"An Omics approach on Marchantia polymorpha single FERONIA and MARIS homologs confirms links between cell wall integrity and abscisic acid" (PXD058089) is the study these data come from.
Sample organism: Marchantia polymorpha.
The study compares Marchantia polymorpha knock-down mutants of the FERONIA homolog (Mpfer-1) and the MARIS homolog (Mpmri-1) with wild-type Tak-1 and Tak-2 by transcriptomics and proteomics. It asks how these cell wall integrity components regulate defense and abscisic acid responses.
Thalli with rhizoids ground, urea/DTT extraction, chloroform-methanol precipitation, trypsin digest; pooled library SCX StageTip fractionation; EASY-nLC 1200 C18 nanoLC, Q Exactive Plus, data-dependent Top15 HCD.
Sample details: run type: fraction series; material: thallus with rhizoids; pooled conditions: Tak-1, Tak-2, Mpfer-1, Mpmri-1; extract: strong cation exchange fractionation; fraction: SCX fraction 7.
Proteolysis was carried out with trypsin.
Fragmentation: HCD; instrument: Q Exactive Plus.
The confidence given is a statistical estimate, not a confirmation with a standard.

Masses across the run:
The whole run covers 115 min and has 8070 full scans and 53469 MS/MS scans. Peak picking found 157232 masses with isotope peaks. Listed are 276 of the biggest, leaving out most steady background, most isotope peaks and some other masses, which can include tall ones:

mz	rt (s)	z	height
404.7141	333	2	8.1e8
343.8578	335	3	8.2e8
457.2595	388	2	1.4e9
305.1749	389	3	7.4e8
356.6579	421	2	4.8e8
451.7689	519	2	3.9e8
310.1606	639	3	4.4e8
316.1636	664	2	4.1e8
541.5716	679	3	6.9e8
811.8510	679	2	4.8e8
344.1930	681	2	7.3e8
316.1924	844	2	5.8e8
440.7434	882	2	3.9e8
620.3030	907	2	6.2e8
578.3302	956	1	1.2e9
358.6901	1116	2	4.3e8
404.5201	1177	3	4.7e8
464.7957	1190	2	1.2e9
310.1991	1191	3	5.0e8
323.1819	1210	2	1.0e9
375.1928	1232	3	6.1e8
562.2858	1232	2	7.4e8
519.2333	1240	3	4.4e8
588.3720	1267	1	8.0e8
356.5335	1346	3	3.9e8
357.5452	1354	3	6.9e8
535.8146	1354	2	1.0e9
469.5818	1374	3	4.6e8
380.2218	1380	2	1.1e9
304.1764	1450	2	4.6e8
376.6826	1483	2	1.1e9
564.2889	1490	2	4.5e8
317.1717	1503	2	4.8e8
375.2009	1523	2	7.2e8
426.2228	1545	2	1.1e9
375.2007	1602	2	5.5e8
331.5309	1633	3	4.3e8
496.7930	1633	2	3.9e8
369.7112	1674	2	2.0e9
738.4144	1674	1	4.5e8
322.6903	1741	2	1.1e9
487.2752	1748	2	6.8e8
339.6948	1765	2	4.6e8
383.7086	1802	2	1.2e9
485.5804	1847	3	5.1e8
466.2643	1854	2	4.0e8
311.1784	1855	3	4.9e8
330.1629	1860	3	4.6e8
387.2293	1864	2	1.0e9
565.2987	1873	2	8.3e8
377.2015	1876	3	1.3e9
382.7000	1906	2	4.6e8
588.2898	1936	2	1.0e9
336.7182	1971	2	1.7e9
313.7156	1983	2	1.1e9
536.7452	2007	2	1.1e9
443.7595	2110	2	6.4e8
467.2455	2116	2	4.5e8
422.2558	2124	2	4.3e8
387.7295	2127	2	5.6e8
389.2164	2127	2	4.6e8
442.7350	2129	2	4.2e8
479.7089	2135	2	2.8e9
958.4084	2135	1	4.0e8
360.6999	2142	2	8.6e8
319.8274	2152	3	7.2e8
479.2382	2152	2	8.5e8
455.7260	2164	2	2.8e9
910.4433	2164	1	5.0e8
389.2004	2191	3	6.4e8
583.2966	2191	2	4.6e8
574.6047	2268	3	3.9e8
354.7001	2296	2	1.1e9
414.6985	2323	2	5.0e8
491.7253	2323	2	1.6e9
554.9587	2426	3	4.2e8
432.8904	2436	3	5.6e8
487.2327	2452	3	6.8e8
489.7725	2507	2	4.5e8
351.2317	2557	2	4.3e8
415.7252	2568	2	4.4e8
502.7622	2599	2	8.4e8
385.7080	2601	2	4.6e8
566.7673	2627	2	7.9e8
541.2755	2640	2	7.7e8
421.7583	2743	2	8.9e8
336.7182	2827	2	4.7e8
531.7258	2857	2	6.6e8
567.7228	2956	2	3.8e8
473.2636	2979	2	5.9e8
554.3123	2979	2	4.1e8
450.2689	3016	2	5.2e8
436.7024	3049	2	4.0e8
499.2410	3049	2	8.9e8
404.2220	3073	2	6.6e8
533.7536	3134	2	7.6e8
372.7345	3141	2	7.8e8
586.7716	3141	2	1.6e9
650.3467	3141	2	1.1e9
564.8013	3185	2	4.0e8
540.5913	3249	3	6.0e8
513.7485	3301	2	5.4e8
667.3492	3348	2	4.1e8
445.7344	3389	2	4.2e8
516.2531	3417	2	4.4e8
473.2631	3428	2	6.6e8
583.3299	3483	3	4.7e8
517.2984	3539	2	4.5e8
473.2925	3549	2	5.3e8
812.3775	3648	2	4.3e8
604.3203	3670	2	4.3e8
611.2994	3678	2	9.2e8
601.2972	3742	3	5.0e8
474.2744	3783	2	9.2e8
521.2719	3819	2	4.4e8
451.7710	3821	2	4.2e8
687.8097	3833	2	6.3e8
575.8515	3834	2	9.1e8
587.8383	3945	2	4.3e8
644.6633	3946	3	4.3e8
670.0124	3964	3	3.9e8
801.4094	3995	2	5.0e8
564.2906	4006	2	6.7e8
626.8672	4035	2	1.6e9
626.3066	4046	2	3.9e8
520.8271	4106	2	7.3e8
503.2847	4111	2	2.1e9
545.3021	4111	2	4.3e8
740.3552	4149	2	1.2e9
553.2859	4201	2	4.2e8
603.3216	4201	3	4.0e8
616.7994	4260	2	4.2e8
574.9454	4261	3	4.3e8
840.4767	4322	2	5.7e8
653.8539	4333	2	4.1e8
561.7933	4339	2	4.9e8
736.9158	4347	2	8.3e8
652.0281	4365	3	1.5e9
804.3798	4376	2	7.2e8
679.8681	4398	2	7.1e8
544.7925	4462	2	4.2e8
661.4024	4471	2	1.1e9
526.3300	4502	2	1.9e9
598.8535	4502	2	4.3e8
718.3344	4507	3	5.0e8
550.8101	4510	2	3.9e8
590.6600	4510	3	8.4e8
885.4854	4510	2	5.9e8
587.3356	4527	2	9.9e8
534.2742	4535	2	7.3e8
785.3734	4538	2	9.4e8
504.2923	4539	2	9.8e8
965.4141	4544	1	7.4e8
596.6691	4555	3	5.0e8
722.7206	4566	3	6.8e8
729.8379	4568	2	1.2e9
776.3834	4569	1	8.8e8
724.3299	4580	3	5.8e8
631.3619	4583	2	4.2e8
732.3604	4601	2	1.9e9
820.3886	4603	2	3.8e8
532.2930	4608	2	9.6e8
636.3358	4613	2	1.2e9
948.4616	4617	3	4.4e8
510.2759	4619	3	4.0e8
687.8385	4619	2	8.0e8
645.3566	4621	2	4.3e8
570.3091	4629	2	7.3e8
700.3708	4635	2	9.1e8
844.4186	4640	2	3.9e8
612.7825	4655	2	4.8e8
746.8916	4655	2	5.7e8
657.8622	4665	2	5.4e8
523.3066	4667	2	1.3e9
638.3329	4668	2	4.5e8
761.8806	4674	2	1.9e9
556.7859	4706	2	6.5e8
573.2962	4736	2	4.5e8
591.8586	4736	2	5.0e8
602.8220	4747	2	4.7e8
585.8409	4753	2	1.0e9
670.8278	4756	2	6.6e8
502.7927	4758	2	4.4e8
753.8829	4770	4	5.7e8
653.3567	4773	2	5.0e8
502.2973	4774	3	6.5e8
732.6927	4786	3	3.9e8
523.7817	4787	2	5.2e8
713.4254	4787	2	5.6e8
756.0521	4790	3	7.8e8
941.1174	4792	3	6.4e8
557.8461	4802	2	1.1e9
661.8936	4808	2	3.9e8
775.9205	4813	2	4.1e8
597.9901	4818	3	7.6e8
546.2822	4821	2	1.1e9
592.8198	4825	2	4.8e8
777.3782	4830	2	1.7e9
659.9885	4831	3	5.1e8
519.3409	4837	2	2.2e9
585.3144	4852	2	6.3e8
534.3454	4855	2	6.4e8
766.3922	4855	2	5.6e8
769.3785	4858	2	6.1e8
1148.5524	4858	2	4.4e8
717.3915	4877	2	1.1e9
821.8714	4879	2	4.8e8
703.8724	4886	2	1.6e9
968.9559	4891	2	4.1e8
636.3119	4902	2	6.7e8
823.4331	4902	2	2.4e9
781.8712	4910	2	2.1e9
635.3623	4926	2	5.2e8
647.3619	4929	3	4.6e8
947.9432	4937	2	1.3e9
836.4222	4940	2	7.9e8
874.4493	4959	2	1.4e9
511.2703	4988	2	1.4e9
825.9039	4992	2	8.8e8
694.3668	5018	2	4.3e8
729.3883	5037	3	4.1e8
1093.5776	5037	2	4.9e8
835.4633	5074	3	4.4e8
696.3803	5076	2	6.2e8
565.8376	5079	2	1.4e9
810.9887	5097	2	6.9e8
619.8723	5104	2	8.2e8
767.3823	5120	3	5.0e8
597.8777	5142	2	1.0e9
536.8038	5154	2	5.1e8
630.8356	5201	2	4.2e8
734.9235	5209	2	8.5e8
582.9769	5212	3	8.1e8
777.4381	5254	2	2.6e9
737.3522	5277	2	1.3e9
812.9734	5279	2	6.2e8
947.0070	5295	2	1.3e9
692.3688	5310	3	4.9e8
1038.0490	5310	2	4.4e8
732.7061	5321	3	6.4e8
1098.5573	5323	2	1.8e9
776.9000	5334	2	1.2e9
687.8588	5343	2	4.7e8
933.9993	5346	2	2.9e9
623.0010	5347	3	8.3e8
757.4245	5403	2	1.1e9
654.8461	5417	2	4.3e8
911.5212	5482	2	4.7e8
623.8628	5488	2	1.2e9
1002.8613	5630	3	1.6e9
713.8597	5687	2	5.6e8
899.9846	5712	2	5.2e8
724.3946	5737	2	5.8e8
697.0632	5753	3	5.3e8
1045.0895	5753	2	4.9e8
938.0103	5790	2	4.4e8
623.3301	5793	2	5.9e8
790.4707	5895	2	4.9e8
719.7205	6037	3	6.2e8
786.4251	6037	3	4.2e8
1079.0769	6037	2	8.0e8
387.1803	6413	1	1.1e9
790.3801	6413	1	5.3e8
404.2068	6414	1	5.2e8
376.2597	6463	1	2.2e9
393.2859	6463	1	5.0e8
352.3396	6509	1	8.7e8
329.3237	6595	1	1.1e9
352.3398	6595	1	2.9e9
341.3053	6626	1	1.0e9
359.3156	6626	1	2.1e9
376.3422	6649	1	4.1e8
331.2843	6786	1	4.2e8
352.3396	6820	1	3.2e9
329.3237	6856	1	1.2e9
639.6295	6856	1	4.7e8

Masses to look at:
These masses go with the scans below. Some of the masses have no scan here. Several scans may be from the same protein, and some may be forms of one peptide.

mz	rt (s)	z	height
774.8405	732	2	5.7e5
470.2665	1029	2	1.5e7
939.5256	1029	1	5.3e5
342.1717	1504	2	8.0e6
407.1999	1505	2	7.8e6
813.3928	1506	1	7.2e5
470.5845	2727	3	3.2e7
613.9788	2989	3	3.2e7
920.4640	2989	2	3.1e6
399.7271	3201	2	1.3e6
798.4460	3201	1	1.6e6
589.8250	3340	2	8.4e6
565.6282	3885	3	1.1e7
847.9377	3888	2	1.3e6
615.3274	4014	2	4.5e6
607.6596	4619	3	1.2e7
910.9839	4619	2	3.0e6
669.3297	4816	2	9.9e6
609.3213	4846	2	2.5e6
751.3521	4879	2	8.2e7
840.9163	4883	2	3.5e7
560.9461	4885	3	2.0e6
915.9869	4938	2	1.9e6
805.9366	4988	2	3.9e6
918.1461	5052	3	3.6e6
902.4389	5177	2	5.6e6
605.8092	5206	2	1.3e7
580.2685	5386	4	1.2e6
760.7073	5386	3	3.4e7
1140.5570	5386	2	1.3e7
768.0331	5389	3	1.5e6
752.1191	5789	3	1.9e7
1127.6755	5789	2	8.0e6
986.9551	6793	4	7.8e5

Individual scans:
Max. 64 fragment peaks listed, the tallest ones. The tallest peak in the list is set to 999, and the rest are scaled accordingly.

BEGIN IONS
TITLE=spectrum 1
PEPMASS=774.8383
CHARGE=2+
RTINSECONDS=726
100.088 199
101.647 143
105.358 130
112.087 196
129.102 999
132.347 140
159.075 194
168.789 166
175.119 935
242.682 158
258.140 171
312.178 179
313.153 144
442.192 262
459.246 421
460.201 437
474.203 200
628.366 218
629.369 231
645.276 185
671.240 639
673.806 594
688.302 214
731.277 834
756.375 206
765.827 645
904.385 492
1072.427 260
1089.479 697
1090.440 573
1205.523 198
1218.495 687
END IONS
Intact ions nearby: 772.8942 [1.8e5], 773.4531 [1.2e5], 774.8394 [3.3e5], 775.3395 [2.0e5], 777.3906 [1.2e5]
Match: SDKEGQESNDFHR (confident)
Peak labels:
175.119 y1
312.178 y2
459.246 y3
904.385 y7
1089.479 y9
1218.495 y10
673.806 y11²⁺
460.201 b4
645.276 b6
1090.440 b10
313.153 b3-H2O
442.192 b4-H2O
1072.427 b10-H2O
765.827 precursor-H2O²⁺
112.087 imm R-NH3

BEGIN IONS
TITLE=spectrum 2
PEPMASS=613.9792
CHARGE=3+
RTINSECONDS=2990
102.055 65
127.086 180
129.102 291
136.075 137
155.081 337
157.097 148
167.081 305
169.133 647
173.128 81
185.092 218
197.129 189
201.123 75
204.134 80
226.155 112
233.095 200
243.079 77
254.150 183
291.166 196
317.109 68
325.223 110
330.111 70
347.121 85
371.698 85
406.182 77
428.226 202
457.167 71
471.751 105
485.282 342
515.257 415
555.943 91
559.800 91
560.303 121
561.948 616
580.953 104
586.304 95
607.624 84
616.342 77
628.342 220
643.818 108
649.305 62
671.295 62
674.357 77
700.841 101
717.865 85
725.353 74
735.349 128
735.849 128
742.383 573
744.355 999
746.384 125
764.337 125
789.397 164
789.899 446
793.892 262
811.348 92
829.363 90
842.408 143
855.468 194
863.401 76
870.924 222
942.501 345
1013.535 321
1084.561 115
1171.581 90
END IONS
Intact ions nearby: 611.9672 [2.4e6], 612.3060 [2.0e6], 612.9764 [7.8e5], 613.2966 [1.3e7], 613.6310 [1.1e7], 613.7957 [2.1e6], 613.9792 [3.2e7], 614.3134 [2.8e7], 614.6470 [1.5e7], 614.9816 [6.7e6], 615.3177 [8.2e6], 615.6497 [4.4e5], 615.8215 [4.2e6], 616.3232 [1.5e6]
Match: VGPVSNDSAASLNISHSGK (confident)
Peak labels:
204.134 y2
291.166 y3
428.226 y4
515.257 y5
628.342 y6
742.383 y7
371.698 y7²⁺
855.468 y8
942.501 y9
471.751 y9²⁺
1013.535 y10
1084.561 y11
586.304 y12²⁺
643.818 y13²⁺
700.841 y14²⁺
744.355 y15²⁺
793.892 y16²⁺
842.408 y17²⁺
561.948 y17³⁺
870.924 y18²⁺
580.953 y18³⁺
157.097 b2
254.150 b3
725.353 y7-NH3
735.349 y15-H2O²⁺
735.849 y15-NH3²⁺
129.102 a2
226.155 a3
127.086 int(GP-CO)
155.081 int(GP)
169.133 int(PV-CO)
173.128 int(SL-CO)
197.129 int(PV)
201.123 int(SL)
317.109 int(SND)

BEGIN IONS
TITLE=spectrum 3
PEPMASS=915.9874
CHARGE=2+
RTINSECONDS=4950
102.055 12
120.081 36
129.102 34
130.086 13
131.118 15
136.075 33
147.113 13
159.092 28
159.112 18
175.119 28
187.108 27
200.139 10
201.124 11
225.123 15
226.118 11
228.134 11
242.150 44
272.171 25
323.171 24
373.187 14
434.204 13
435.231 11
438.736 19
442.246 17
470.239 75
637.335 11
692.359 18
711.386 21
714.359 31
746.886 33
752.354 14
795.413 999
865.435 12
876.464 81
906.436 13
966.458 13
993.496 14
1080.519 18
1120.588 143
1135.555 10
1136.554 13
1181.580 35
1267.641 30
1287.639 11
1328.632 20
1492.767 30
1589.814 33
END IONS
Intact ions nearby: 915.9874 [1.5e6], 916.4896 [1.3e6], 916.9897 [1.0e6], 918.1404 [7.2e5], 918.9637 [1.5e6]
Match: LQPPGAFPFPPPGGPQAR (probable)
Peak labels:
175.119 y1
876.464 y9
438.736 y9²⁺
1120.588 y11
1492.767 y15
746.886 y15²⁺
1589.814 y16
795.413 y16²⁺
242.150 b2
711.386 b7
225.123 b2-NH3
226.118 int(QP)
323.171 int(QPP)
373.187 int(PGAF)
470.239 int(PPGAF)
120.081 imm F

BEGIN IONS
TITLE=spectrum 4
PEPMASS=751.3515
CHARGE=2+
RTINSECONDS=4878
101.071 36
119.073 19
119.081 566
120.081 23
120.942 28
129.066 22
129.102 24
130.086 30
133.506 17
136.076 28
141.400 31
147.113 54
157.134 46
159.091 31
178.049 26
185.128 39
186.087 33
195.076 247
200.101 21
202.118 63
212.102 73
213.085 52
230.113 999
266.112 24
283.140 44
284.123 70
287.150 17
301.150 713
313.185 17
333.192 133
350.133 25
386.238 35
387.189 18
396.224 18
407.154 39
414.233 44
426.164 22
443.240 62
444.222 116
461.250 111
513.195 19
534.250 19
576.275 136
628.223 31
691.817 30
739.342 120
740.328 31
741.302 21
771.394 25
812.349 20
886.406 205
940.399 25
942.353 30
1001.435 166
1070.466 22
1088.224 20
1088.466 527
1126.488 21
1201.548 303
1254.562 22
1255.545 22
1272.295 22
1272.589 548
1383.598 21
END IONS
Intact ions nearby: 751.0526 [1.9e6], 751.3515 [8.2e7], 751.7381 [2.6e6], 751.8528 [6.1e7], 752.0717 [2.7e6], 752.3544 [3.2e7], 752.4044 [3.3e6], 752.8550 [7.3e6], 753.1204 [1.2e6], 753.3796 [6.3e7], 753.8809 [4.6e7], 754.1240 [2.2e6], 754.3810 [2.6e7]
Match: TQALSDFYDQWK (confident)
Peak labels:
147.113 y1
333.192 y2
461.250 y3
576.275 y4
739.342 y5
886.406 y6
1001.435 y7
1088.466 y8
1201.548 y9
1272.589 y10
230.113 b2
301.150 b3
414.233 b4
129.102 y1-H2O
130.086 y1-NH3
443.240 y3-H2O
444.222 y3-NH3
691.817 y11-H2O²⁺
212.102 b2-H2O
213.085 b2-NH3
283.140 b3-H2O
284.123 b3-NH3
396.224 b4-H2O
202.118 a2
386.238 a4
157.134 int(AL-CO)
185.128 int(AL)
200.101 int(QA)
313.185 int(QAL)
350.133 int(SDF)
387.189 int(ALSD)
407.154 int(YDQ)
426.164 int(DFY)
513.195 int(SDFY)
101.071 imm Q
120.081 imm F
136.076 imm Y
159.091 imm W

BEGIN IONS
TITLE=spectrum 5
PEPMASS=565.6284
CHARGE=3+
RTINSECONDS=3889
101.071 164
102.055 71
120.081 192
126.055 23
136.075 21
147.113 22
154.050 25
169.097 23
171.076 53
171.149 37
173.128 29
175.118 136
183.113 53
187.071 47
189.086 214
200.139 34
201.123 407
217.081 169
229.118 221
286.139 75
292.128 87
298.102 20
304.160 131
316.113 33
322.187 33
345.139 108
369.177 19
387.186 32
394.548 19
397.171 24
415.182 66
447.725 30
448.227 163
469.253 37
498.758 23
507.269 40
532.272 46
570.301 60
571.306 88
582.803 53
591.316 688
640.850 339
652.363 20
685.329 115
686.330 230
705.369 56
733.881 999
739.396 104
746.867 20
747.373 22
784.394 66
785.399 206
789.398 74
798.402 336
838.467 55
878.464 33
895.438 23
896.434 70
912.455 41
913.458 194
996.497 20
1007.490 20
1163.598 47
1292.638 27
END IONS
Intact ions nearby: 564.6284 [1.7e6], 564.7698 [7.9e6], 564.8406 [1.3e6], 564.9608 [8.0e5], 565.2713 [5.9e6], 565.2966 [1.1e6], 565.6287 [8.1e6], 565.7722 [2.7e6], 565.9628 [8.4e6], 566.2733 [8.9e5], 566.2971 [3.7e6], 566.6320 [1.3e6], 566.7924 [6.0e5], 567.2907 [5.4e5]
Match: VEGEVPAPLRDVEER (confident)
Peak labels:
175.118 y1
304.160 y2
532.272 y4
507.269 y8²⁺
591.316 y10²⁺
640.850 y11²⁺
705.369 y12²⁺
733.881 y13²⁺
798.402 y14²⁺
229.118 b2
286.139 b3
415.182 b4
1163.598 b11
498.758 y8-NH3²⁺
582.803 y10-NH3²⁺
789.398 y14-H2O²⁺
397.171 b4-H2O
201.123 a2
387.186 a4
169.097 int(PA)
187.071 int(EG)
298.102 int(EGE-H2O)
316.113 int(EGE)
102.055 imm E

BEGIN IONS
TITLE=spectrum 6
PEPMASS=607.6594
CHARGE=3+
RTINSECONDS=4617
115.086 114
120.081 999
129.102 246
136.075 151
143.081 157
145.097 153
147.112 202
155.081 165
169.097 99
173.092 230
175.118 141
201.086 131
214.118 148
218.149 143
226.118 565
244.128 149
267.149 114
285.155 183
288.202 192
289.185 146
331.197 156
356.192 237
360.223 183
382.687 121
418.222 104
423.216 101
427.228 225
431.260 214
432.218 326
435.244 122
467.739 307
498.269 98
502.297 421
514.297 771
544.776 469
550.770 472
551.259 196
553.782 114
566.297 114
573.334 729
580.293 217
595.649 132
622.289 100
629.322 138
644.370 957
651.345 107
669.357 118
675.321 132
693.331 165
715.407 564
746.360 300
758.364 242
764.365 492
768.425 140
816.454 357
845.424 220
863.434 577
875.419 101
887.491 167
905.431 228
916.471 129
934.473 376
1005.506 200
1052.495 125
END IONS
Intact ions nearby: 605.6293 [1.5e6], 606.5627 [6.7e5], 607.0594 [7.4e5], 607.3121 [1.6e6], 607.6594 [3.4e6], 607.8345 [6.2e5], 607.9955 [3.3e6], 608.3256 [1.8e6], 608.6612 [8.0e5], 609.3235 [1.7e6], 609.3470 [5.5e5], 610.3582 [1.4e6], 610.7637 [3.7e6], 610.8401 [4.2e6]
Match: EAAAAHAAAVAATAAAAAAAAK (confident)
Peak labels:
147.112 y1
218.149 y2
289.185 y3
145.097 y3²⁺
360.223 y4
431.260 y5
502.297 y6
573.334 y7
644.370 y8
715.407 y9
816.454 y10
887.491 y11
201.086 b2
551.259 b6
622.289 b7
693.331 b8
764.365 b9
382.687 b9²⁺
863.434 b10
432.218 b10²⁺
934.473 b11
467.739 b11²⁺
1005.506 b12
553.782 b13²⁺
129.102 y1-H2O
435.244 y11-H2O²⁺
675.321 b8-H2O
746.360 b9-H2O
845.424 b10-H2O
423.216 b10-H2O²⁺
544.776 b13-H2O²⁺
580.293 b14-H2O²⁺
173.092 a2
244.128 a3
115.086 int(AA-CO)
143.081 int(AA)
214.118 int(AAA)
285.155 int(AAAA)

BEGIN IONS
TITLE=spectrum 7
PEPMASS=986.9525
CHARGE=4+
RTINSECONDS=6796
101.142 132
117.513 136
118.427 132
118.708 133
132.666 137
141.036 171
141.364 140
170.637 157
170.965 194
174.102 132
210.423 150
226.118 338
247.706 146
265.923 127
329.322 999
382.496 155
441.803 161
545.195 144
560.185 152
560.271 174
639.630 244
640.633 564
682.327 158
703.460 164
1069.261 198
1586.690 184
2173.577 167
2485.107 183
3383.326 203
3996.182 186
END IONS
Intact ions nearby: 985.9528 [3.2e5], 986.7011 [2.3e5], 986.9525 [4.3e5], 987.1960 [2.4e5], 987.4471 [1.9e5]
Match: unidentified

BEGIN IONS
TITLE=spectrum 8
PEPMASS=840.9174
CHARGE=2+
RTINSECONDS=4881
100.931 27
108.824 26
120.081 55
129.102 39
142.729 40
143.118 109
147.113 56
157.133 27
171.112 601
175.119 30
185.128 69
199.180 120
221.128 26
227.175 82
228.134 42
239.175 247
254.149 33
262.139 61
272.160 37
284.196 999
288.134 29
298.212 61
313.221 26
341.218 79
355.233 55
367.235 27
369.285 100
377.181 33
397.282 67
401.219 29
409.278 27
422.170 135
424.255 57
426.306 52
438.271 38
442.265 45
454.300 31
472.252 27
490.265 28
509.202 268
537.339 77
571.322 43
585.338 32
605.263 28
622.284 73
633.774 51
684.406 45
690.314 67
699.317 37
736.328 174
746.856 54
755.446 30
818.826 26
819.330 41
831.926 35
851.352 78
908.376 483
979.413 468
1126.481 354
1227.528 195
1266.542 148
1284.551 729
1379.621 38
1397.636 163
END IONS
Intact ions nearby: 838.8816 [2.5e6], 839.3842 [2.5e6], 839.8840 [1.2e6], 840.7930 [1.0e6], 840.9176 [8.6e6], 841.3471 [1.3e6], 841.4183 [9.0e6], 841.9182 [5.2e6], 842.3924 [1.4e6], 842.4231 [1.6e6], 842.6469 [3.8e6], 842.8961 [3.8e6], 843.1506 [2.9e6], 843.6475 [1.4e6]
Match: VALLGTFAGDNLSC[+57.0215]DK (confident)
Peak labels:
147.113 y1
262.139 y2
422.170 y3
509.202 y4
622.284 y5
736.328 y6
851.352 y7
908.376 y8
979.413 y9
1126.481 y10
1227.528 y11
1284.551 y12
1397.636 y13
699.317 y13²⁺
171.112 b2
284.196 b3
397.282 b4
454.300 b5
129.102 y1-H2O
605.263 y5-NH3
1266.542 y12-H2O
633.774 y12-H2O²⁺
1379.621 y13-H2O
690.314 y13-H2O²⁺
746.856 y14-H2O²⁺
537.339 b6-H2O
684.406 b7-H2O
755.446 b8-H2O
143.118 a2
369.285 a4
426.306 a5
157.133 int(AL-CO)
185.128 int(AL)
199.180 int(LL-CO)
227.175 int(LL)
228.134 int(NL)
254.149 int(LGT-H2O)
272.160 int(LGT)
298.212 int(ALL)
355.233 int(ALLG)
377.181 int(GTFA)
120.081 imm F

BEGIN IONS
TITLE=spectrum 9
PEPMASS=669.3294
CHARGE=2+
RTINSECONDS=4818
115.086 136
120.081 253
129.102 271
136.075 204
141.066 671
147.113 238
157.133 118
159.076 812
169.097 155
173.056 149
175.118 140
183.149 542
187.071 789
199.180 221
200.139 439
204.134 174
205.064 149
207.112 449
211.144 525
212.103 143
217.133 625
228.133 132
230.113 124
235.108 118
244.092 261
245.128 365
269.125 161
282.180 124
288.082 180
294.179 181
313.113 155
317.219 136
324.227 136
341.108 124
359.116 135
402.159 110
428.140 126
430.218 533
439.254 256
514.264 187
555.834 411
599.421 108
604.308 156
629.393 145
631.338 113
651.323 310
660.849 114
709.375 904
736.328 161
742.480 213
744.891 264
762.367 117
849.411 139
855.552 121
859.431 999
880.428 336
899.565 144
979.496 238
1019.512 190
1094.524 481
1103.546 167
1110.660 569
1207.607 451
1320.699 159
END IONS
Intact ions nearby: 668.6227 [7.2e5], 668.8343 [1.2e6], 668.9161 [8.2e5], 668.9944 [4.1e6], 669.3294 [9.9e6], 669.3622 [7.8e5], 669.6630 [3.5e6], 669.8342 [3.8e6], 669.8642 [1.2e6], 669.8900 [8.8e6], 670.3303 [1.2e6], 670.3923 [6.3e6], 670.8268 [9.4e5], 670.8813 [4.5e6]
Match: SFPFPMVSSNPK (probable)
Peak labels:
147.113 y1
631.338 y6
762.367 y7
859.431 y8
430.218 y8²⁺
1103.546 y10
235.108 b2
129.102 y1-H2O
514.264 y5-H2O
207.112 a2
120.081 imm F

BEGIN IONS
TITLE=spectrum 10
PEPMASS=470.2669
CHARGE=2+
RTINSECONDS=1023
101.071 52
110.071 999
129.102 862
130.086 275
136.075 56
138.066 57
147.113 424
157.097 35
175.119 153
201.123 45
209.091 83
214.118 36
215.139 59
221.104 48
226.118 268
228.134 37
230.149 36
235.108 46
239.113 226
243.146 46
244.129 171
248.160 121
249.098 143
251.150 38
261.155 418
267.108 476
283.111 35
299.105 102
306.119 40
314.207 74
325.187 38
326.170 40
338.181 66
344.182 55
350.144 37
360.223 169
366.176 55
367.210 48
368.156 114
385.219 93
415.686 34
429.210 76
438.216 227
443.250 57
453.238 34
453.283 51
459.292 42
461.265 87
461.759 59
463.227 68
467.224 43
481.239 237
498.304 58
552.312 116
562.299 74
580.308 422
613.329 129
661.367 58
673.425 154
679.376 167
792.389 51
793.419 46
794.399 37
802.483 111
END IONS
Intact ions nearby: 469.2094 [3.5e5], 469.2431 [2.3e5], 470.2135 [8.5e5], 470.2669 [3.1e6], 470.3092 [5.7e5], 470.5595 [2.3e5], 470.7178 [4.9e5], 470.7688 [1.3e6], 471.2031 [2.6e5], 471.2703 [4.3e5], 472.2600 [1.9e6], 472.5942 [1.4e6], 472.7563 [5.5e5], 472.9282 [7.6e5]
Match: HETLVVNK (confident)
Peak labels:
147.113 y1
261.155 y2
360.223 y3
459.292 y4
230.149 y4²⁺
673.425 y6
267.108 b2
368.156 b3
481.239 b4
580.308 b5
679.376 b6
793.419 b7
129.102 y1-H2O
130.086 y1-NH3
243.146 y2-H2O
244.129 y2-NH3
249.098 b2-H2O
350.144 b3-H2O
463.227 b4-H2O
562.299 b5-H2O
661.367 b6-H2O
239.113 a2
552.312 a5
461.265 precursor-H2O²⁺
214.118 int(VN)
215.139 int(TL)
314.207 int(TLV)
326.170 int(ETL-H2O)
344.182 int(ETL)
443.250 int(ETLV)
110.071 imm H

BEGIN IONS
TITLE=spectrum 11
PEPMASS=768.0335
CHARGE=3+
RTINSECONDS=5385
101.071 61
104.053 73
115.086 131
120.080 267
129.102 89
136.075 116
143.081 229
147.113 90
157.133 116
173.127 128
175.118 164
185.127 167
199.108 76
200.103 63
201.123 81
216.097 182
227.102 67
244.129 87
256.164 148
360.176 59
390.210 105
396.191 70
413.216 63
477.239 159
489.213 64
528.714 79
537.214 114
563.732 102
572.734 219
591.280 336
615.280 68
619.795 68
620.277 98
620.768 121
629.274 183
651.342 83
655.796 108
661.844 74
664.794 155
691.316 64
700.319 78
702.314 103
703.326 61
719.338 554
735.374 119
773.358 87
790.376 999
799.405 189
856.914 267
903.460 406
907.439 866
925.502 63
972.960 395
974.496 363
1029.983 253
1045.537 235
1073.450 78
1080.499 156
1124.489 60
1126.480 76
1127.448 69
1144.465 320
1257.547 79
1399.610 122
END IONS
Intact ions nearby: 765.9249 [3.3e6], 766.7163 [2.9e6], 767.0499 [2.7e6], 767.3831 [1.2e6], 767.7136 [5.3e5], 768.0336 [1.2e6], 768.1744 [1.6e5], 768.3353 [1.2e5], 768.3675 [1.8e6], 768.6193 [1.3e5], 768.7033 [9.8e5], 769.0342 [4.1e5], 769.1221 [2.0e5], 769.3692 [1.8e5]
Match: not identified

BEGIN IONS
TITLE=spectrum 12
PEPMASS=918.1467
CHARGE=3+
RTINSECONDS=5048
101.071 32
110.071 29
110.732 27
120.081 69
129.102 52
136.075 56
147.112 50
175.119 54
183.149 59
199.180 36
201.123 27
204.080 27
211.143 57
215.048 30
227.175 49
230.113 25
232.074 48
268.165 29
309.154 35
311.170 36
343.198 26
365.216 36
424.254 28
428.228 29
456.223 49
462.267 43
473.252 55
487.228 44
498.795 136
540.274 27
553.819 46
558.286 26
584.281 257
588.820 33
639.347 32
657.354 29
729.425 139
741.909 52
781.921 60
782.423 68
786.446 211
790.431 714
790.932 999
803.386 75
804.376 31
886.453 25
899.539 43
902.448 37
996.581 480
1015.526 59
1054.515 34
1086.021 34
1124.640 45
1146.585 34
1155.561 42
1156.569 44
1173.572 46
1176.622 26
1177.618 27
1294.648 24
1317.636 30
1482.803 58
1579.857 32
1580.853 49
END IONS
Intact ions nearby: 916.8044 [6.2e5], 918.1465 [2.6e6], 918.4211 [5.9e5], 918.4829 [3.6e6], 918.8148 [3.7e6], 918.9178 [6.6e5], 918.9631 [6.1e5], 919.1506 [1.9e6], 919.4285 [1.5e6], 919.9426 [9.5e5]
Match: AAISQSVTQEGTPPGGFQPLGPGLSSIR (probable)
Peak labels:
175.119 y1
462.267 y4
729.425 y7
365.216 y7²⁺
786.446 y8
996.581 y10
498.795 y10²⁺
1124.640 y11
1482.803 y15
741.909 y15²⁺
1579.857 y16
790.431 y16²⁺
343.198 b4
558.286 b6
657.354 b7
1173.572 b12
553.819 y11-H2O²⁺
781.921 y16-NH3²⁺
540.274 b6-H2O
639.347 b7-H2O
1054.515 b11-H2O
1155.561 b12-H2O
183.149 int(PL-CO)
201.123 int(IS)
211.143 int(PL)
230.113 int(TQ)
268.165 int(PLG)
309.154 int(PPGG)
456.223 int(PPGGF)
487.228 int(PGGFQ)
584.281 int(PPGGFQ)
101.071 imm Q
120.081 imm F
782.423 y16-NH3²⁺+i
790.932 y16²⁺+i
1156.569 b12-H2O+i
1580.853 y16+i

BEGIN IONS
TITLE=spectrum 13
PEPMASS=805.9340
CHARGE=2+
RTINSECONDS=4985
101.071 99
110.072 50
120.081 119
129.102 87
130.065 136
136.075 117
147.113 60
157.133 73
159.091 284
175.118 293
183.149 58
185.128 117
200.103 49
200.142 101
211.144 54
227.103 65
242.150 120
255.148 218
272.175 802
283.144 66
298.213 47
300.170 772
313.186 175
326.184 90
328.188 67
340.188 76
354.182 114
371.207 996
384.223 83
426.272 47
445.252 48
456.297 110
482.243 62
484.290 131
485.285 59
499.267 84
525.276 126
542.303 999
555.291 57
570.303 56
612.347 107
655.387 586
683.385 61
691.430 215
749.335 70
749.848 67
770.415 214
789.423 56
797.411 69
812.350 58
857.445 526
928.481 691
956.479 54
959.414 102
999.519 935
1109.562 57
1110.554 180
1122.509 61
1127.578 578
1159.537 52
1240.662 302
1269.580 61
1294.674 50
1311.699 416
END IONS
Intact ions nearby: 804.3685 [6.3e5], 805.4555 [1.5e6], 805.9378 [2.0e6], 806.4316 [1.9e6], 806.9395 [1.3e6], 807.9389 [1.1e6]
Match: WLALQAASDIPGNVR (confident)
Peak labels:
175.118 y1
445.252 y4
542.303 y5
655.387 y6
770.415 y7
857.445 y8
928.481 y9
999.519 y10
1127.578 y11
1240.662 y12
1311.699 y13
300.170 b2
371.207 b3
484.290 b4
612.347 b5
683.385 b6
956.479 b9
525.276 y5-NH3
1109.562 y11-H2O
1110.554 y11-NH3
555.291 y11-H2O²⁺
1294.674 y13-NH3
272.175 a2
456.297 a4
157.133 int(LA-CO)
183.149 int(IP-CO)
185.128 int(LA)
200.103 int(QA)
211.144 int(IP)
242.150 int(LQ)
298.213 int(LAL)
313.186 int(ALQ)
384.223 int(ALQA)
426.272 int(LALQ)
101.071 imm Q
159.091 imm W

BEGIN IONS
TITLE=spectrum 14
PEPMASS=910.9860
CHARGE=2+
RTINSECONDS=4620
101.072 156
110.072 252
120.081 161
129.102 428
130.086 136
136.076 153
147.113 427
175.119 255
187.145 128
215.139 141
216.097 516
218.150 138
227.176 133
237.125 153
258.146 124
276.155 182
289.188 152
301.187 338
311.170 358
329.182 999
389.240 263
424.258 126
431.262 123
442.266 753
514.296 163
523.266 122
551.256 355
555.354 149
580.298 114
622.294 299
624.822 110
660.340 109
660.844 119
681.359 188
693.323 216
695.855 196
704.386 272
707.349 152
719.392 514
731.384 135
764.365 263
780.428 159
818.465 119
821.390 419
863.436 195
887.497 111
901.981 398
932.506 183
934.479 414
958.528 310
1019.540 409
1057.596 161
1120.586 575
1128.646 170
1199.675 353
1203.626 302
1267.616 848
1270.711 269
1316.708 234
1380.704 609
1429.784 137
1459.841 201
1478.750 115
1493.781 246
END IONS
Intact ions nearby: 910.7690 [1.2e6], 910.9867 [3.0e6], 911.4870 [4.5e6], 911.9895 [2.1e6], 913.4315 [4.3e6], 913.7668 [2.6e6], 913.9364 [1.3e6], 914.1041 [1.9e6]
Same neutral mass as scan 6, in a different charge state and at about the same time. Shared peaks include that scan's b9, b10, b11, y1, y2, y3, y5 and y11.
Match: EAAAAHAAAVAATAAAAAAAAK (confident)
Peak labels:
147.113 y1
218.150 y2
289.188 y3
431.262 y5
887.497 y11
958.528 y12
1057.596 y13
1128.646 y14
1199.675 y15
1270.711 y16
704.386 y17²⁺
551.256 b6
622.294 b7
693.323 b8
764.365 b9
863.436 b10
934.479 b11
624.822 b15²⁺
660.340 b16²⁺
695.855 b17²⁺
731.384 b18²⁺
129.102 y1-H2O
130.086 y1-NH3
580.298 b14-H2O²⁺
523.266 a6
901.981 precursor-H2O²⁺
110.072 imm H
660.844 b16²⁺+i

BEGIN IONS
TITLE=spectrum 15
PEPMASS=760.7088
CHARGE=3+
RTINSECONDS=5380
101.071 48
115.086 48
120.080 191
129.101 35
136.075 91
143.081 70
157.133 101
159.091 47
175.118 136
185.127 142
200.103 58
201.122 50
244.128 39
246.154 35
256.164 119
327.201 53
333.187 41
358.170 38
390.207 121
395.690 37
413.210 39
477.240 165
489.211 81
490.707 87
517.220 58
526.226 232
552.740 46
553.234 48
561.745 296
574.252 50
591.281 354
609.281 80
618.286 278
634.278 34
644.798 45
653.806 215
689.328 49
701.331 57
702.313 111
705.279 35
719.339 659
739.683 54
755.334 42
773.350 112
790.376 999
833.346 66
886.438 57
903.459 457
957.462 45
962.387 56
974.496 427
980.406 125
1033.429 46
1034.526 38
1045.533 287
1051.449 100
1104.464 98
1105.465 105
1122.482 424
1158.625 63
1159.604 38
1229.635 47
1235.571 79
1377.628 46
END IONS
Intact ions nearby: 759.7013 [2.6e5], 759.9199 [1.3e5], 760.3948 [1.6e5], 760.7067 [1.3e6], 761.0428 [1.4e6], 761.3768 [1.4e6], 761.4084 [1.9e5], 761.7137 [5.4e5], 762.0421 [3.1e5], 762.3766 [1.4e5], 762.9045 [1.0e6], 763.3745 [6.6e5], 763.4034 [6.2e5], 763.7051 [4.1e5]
Match: AATNMTDQFAALAAIAQNSGSAR (confident)
Peak labels:
175.118 y1
246.154 y2
333.187 y3
390.207 y4
477.240 y5
591.281 y6
719.339 y7
790.376 y8
395.690 y8²⁺
903.459 y9
974.496 y10
1045.533 y11
1158.625 y12
143.081 b2
244.128 b3
358.170 b4
489.211 b5
705.279 b7
833.346 b8
980.406 b9
1051.449 b10
1122.482 b11
1235.571 b12
1377.628 b14
574.252 y6-NH3
701.331 y7-H2O
702.313 y7-NH3
773.350 y8-NH3
886.438 y9-NH3
957.462 y10-NH3
1033.429 b10-H2O
1104.464 b11-H2O
1105.465 b11-NH3
115.086 a2
157.133 int(AL-CO)
185.127 int(AL)
200.103 int(AQ)
256.164 int(AAL)
327.201 int(AALA)
101.071 imm Q
120.080 imm F

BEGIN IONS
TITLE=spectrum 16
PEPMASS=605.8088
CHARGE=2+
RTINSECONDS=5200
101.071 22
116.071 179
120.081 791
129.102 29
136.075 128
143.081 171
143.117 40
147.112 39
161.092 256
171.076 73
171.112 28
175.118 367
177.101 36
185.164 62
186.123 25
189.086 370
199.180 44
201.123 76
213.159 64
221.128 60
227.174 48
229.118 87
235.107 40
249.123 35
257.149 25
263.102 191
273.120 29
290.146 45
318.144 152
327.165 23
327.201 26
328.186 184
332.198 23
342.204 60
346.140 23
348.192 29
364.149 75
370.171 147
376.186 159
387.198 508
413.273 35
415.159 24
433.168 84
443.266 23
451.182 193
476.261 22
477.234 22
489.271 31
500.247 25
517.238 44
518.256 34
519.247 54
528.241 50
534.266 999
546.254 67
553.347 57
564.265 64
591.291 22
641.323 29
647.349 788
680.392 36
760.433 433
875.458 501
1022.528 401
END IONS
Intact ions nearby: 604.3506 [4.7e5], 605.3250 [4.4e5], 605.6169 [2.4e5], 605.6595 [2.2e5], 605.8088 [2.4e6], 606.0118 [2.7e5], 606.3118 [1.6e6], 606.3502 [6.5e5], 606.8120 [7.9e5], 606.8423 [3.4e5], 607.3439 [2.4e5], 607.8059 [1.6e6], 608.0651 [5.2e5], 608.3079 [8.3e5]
Match: STFDLLFPDR (confident)
Peak labels:
175.118 y1
290.146 y2
387.198 y3
534.266 y4
647.349 y5
760.433 y6
875.458 y7
1022.528 y8
189.086 b2
451.182 b4
564.265 b5
273.120 y2-NH3
370.171 y3-NH3
517.238 y4-NH3
171.076 b2-H2O
318.144 b3-H2O
433.168 b4-H2O
546.254 b5-H2O
161.092 a2
199.180 int(LL-CO)
201.123 int(DL-CO)
221.128 int(TF-CO)
227.174 int(LL)
229.118 int(DL)
235.107 int(FD-CO)
249.123 int(TF)
263.102 int(FD)
342.204 int(DLL)
346.140 int(TFD-H2O)
364.149 int(TFD)
376.186 int(FDL)
477.234 int(TFDL)
489.271 int(FDLL)
120.081 imm F

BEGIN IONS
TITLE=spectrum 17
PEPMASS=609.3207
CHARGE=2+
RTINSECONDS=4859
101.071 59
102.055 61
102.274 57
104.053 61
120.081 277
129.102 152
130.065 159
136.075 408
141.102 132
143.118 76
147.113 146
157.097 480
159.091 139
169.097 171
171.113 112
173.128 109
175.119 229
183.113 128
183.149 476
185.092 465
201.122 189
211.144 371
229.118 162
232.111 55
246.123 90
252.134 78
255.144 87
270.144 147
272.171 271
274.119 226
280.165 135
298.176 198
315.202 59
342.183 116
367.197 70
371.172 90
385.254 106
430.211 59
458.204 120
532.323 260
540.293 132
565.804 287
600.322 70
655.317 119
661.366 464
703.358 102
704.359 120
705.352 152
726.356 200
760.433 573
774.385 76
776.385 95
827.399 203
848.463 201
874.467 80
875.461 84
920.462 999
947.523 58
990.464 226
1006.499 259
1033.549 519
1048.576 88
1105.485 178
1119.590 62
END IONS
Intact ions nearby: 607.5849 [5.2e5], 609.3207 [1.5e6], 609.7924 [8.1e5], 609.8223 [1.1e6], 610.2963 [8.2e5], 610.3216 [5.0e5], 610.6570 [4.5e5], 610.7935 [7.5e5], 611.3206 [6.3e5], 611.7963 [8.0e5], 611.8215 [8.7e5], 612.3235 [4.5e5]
Match: SPLC[+57.0215]VEFLPR (confident)
Peak labels:
175.119 y1
272.171 y2
385.254 y3
532.323 y4
661.366 y5
760.433 y6
920.462 y7
1033.549 y8
565.804 y9²⁺
185.092 b2
298.176 b3
458.204 b4
255.144 y2-NH3
280.165 b3-H2O
157.097 a2
430.211 a4
183.149 int(PL-CO)
211.144 int(PL)
274.119 int(LC[+57.0215])
371.172 int(PLC[+57.0215])
102.055 imm E
120.081 imm F
Further peaks fit a co-eluting peptide: IDYTADFFAR, charge 2, m/z 609.79; its peaks: b2 229.118, y4 540.293, y5 655.317, y6 726.356, y7 827.399, y8 990.464, y9 1105.485

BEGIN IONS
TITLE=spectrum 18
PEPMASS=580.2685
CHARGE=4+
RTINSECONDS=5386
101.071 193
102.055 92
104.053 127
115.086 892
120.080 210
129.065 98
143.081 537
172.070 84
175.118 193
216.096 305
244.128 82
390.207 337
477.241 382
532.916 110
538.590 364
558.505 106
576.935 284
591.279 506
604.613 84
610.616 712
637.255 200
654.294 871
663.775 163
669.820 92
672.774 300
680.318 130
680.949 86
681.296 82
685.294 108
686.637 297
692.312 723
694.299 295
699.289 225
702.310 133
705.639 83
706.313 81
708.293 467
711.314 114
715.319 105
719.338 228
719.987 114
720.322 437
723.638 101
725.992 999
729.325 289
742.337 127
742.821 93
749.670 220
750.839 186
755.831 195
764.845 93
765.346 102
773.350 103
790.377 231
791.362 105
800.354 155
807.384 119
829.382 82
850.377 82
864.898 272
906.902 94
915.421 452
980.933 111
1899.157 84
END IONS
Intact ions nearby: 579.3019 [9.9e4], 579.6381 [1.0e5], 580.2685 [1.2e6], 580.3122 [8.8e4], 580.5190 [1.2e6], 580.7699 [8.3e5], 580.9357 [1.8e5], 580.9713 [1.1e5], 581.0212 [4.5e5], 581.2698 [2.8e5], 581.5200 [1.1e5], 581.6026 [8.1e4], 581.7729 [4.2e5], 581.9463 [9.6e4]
Match: no reliable match

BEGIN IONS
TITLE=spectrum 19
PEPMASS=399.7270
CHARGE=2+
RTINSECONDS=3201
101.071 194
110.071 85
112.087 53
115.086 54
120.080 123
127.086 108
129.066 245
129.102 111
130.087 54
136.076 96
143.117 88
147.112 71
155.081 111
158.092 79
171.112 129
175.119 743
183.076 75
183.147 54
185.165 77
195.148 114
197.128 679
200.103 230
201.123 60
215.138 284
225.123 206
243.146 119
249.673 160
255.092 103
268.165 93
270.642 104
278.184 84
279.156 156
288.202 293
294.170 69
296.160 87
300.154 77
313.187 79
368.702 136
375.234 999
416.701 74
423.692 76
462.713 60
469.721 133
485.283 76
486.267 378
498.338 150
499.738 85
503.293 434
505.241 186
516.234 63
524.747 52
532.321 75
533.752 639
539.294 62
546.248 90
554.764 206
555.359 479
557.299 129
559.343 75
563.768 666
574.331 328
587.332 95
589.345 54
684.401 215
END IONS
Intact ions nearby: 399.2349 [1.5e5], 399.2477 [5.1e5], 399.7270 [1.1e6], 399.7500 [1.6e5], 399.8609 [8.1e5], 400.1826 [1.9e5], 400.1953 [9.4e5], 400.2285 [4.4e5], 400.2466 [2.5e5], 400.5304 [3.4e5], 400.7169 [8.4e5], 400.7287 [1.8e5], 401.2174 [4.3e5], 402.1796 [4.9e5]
Match: [-17.0265]-QLAQSLR (confident)
Peak labels:
175.119 y1
288.202 y2
375.234 y3
503.293 y4
574.331 y5
225.123 b2
296.160 b3
158.092 y1-NH3
485.283 y4-H2O
486.267 y4-NH3
243.146 y4-H2O²⁺
557.299 y5-NH3
279.156 y5-NH3²⁺
197.128 a2
268.165 a3
200.103 int(AQ)
201.123 int(SL)
313.187 int(LAQ)
101.071 imm Q
112.087 imm R-NH3

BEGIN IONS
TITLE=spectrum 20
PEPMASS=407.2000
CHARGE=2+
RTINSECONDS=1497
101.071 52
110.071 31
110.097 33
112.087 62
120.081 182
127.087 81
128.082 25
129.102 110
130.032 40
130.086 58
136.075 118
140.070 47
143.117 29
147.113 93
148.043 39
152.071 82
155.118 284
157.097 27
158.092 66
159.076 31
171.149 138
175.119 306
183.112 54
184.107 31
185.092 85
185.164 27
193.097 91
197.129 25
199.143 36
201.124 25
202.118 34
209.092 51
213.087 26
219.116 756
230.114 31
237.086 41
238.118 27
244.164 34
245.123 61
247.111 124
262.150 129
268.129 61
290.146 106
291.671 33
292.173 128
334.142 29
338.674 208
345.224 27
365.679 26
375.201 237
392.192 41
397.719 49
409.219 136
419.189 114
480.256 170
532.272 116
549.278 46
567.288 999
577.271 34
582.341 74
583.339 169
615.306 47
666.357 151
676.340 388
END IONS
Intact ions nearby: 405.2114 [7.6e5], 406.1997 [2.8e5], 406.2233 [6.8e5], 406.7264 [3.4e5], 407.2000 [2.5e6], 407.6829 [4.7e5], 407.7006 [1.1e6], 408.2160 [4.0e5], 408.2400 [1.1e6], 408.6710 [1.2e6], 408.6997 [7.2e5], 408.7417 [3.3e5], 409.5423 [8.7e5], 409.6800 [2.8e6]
Match: M[+15.9949]VSAFSR (confident)
Peak labels:
175.119 y1
262.150 y2
409.219 y3
480.256 y4
567.288 y5
666.357 y6
247.111 b2
334.142 b3
158.092 y1-NH3
245.123 y2-NH3
392.192 y3-NH3
549.278 y5-H2O
183.112 b2-CH4SO
219.116 a2
375.201 precursor-CH4SO²⁺
159.076 int(SA)
112.087 imm R-NH3
120.081 imm F

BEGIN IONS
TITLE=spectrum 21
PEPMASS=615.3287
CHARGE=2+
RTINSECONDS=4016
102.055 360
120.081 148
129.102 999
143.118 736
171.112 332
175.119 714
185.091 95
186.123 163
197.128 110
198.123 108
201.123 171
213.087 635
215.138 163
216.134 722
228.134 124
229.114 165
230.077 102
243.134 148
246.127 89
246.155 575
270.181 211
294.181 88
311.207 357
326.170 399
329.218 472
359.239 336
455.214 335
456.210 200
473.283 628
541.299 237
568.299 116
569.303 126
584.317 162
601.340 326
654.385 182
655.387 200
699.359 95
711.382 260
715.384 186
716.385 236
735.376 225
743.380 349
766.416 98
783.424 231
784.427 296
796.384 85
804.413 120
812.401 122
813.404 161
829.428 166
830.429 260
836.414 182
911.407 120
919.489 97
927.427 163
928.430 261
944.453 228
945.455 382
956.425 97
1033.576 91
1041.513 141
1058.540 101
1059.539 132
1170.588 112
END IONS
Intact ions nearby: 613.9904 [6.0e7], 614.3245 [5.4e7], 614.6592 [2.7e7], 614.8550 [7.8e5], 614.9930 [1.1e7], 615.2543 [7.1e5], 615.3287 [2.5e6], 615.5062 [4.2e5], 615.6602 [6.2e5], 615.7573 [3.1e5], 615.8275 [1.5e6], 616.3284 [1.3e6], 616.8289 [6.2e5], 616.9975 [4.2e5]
Match: no confident match
Some peaks fit a peptide that may have been co-isolated: SKLPDIEIDNNQNLAR, charge 3, m/z 613.99; its peaks: y1 175.119, b2 216.134, y2 246.155, b3 329.218, y3 359.239, y4 473.283, b5 541.299, y5 601.340, b6 654.385, y6 715.384, b7 783.424, y7 829.428, y8 944.453

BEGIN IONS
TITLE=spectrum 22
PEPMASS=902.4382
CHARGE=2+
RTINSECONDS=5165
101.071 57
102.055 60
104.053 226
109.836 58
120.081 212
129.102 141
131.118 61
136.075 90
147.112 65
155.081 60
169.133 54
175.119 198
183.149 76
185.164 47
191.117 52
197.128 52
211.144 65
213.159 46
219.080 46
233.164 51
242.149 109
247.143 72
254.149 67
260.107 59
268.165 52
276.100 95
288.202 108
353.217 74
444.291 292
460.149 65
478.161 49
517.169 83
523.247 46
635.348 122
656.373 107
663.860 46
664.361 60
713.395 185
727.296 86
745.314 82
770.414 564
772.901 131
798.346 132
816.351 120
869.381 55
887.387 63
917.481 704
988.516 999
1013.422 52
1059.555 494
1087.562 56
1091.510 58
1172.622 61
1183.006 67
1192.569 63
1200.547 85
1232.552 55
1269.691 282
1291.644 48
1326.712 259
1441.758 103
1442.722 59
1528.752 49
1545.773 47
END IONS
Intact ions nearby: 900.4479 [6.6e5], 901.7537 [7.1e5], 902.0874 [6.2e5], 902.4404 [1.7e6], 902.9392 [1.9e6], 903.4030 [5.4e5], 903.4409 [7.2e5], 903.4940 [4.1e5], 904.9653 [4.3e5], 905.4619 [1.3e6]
Match: SGMSDGPLAAFGGPDGVIR (confident)
Peak labels:
175.119 y1
288.202 y2
444.291 y4
656.373 y6
713.395 y7
770.414 y8
917.481 y9
988.516 y10
1059.555 y11
1269.691 y13
635.348 y13²⁺
1326.712 y14
663.860 y14²⁺
1528.752 y16
276.100 b3
478.161 b5
745.314 b8
816.351 b9
887.387 b10
460.149 b5-H2O
517.169 b6-H2O
727.296 b8-H2O
798.346 b9-H2O
869.381 b10-H2O
155.081 int(GP)
183.149 int(PL-CO)
185.164 int(VI-CO)
211.144 int(PL)
213.159 int(VI)
219.080 int(MS)
268.165 int(GPL)
353.217 int(PLAA)
104.053 imm M
120.081 imm F
664.361 y14²⁺+i

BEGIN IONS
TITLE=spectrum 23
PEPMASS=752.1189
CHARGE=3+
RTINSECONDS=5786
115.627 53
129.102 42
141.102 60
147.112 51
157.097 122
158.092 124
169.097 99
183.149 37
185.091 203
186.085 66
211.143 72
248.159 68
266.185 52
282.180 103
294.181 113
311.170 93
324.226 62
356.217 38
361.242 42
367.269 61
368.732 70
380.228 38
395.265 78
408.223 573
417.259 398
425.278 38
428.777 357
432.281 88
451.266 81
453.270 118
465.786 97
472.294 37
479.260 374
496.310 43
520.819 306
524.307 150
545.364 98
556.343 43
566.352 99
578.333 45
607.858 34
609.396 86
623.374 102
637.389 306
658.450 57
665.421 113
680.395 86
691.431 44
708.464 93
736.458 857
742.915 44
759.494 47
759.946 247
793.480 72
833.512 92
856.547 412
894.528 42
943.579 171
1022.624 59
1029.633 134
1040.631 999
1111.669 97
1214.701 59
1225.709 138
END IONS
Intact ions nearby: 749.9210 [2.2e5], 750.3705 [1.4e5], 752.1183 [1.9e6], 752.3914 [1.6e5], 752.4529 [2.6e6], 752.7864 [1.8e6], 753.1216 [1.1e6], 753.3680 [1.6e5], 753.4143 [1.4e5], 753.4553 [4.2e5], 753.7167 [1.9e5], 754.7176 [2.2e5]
Match: APLIEIVPPVNAPSPTILALTK (confident)
Peak labels:
147.112 y1
248.159 y2
361.242 y3
432.281 y4
545.364 y5
658.450 y6
759.494 y7
856.547 y8
428.777 y8²⁺
943.579 y9
472.294 y9²⁺
1040.631 y10
520.819 y10²⁺
1111.669 y11
556.343 y11²⁺
1225.709 y12
759.946 y15²⁺
169.097 b2
282.180 b3
395.265 b4
524.307 b5
637.389 b6
736.458 b7
833.512 b8
1029.633 b10
1214.701 b12
129.102 y1-H2O
1022.624 y10-H2O
141.102 a2
367.269 a4
496.310 a5
609.396 a6
708.464 a7
157.097 int(PS-CO)
158.092 int(NA-CO)
183.149 int(PL-CO)
185.091 int(PS)
186.085 int(NA)
211.143 int(PL)
294.181 int(VPP)
311.170 int(PVN)
324.226 int(PLI)
356.217 int(LIE)
408.223 int(PPVN)
453.270 int(PLIE)
479.260 int(PPVNA)
566.352 int(PLIEI)
665.421 int(PLIEIV)

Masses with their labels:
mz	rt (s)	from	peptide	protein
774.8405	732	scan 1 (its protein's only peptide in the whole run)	SDKEGQESNDFHR	Cytochrome P450 (A0A176VNV8) (rests on one peptide)
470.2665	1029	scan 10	HETLVVNK	Puromycin-sensitive aminopeptidase (A0A2R6X1M0)
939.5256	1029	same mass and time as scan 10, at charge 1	HETLVVNK	Puromycin-sensitive aminopeptidase (A0A2R6X1M0)
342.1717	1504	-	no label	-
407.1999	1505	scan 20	M[+15.9949]VSAFSR	Puromycin-sensitive aminopeptidase (A0A2R6X1M0)
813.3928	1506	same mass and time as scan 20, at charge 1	M[+15.9949]VSAFSR	Puromycin-sensitive aminopeptidase (A0A2R6X1M0)
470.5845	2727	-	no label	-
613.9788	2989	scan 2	VGPVSNDSAASLNISHSGK	Uncharacterized protein (A0A176W1P3)
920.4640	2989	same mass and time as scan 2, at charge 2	VGPVSNDSAASLNISHSGK	Uncharacterized protein (A0A176W1P3)
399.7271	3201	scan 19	[-17.0265]-QLAQSLR	Puromycin-sensitive aminopeptidase (A0A2R6X1M0)
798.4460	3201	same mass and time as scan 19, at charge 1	[-17.0265]-QLAQSLR	Puromycin-sensitive aminopeptidase (A0A2R6X1M0)
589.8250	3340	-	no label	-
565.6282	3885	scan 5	VEGEVPAPLRDVEER	Uncharacterized protein (A0A176W1P3)
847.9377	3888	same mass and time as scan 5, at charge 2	VEGEVPAPLRDVEER	Uncharacterized protein (A0A176W1P3)
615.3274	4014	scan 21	no label	-
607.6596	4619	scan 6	EAAAAHAAAVAATAAAAAAAAK	Uncharacterized protein (A0A176W1P3)
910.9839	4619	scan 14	EAAAAHAAAVAATAAAAAAAAK	Uncharacterized protein (A0A176W1P3)
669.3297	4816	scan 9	SFPFPMVSSNPK	Uncharacterized protein (A0A176W1P3)
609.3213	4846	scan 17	SPLC[+57.0215]VEFLPR	Uncharacterized protein (A0A176W1P3)
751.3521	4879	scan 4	TQALSDFYDQWK	Puromycin-sensitive aminopeptidase (A0A2R6X1M0)
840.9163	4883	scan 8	VALLGTFAGDNLSC[+57.0215]DK	Chitin-binding type-1 domain-containing protein (A0AAF6B5A4)
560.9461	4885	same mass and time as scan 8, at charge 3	VALLGTFAGDNLSC[+57.0215]DK	Chitin-binding type-1 domain-containing protein (A0AAF6B5A4)
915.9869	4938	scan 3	LQPPGAFPFPPPGGPQAR	Uncharacterized protein (A0A176W1P3)
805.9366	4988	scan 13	WLALQAASDIPGNVR	Puromycin-sensitive aminopeptidase (A0A2R6X1M0)
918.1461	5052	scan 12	AAISQSVTQEGTPPGGFQPLGPGLSSIR	Uncharacterized protein (A0A176W1P3)
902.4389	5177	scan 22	SGMSDGPLAAFGGPDGVIR	Uncharacterized protein (A0A176W1P3)
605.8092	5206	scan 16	STFDLLFPDR	Chitin-binding type-1 domain-containing protein (A0AAF6B5A4)
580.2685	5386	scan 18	no label	-
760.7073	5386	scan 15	AATNMTDQFAALAAIAQNSGSAR	Puromycin-sensitive aminopeptidase (A0A2R6X1M0)
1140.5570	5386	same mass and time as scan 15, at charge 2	AATNMTDQFAALAAIAQNSGSAR	Puromycin-sensitive aminopeptidase (A0A2R6X1M0)
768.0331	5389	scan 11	no label	-
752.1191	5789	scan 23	APLIEIVPPVNAPSPTILALTK	Uncharacterized protein (A0A176W1P3)
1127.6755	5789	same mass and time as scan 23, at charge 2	APLIEIVPPVNAPSPTILALTK	Uncharacterized protein (A0A176W1P3)
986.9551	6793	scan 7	no label	-

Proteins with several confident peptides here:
- Scans 2, 3, 5, 6, 9, 12, 14, 17, 22 and 23: 9 peptides of Uncharacterized protein (AXG93_4324s1290, A0A176W1P3). These scans cover residues 107-134, 169-197, 472-490, 555-576, 818-832, 1185-1206, 1365-1382 and 1412-1423 of its 1478 residues.
- Scans 4, 10, 13, 15, 19 and 20: 6 peptides of Puromycin-sensitive aminopeptidase (MARPO_0042s0035, A0A2R6X1M0). These scans cover residues 766-772, 826-883 and 945-951 of its 990 residues.
- Scans 8 and 16: 2 peptides of Chitin-binding type-1 domain-containing protein (Mp_4g01780, A0AAF6B5A4). These scans cover residues 90-99 and 286-301 of its 307 residues.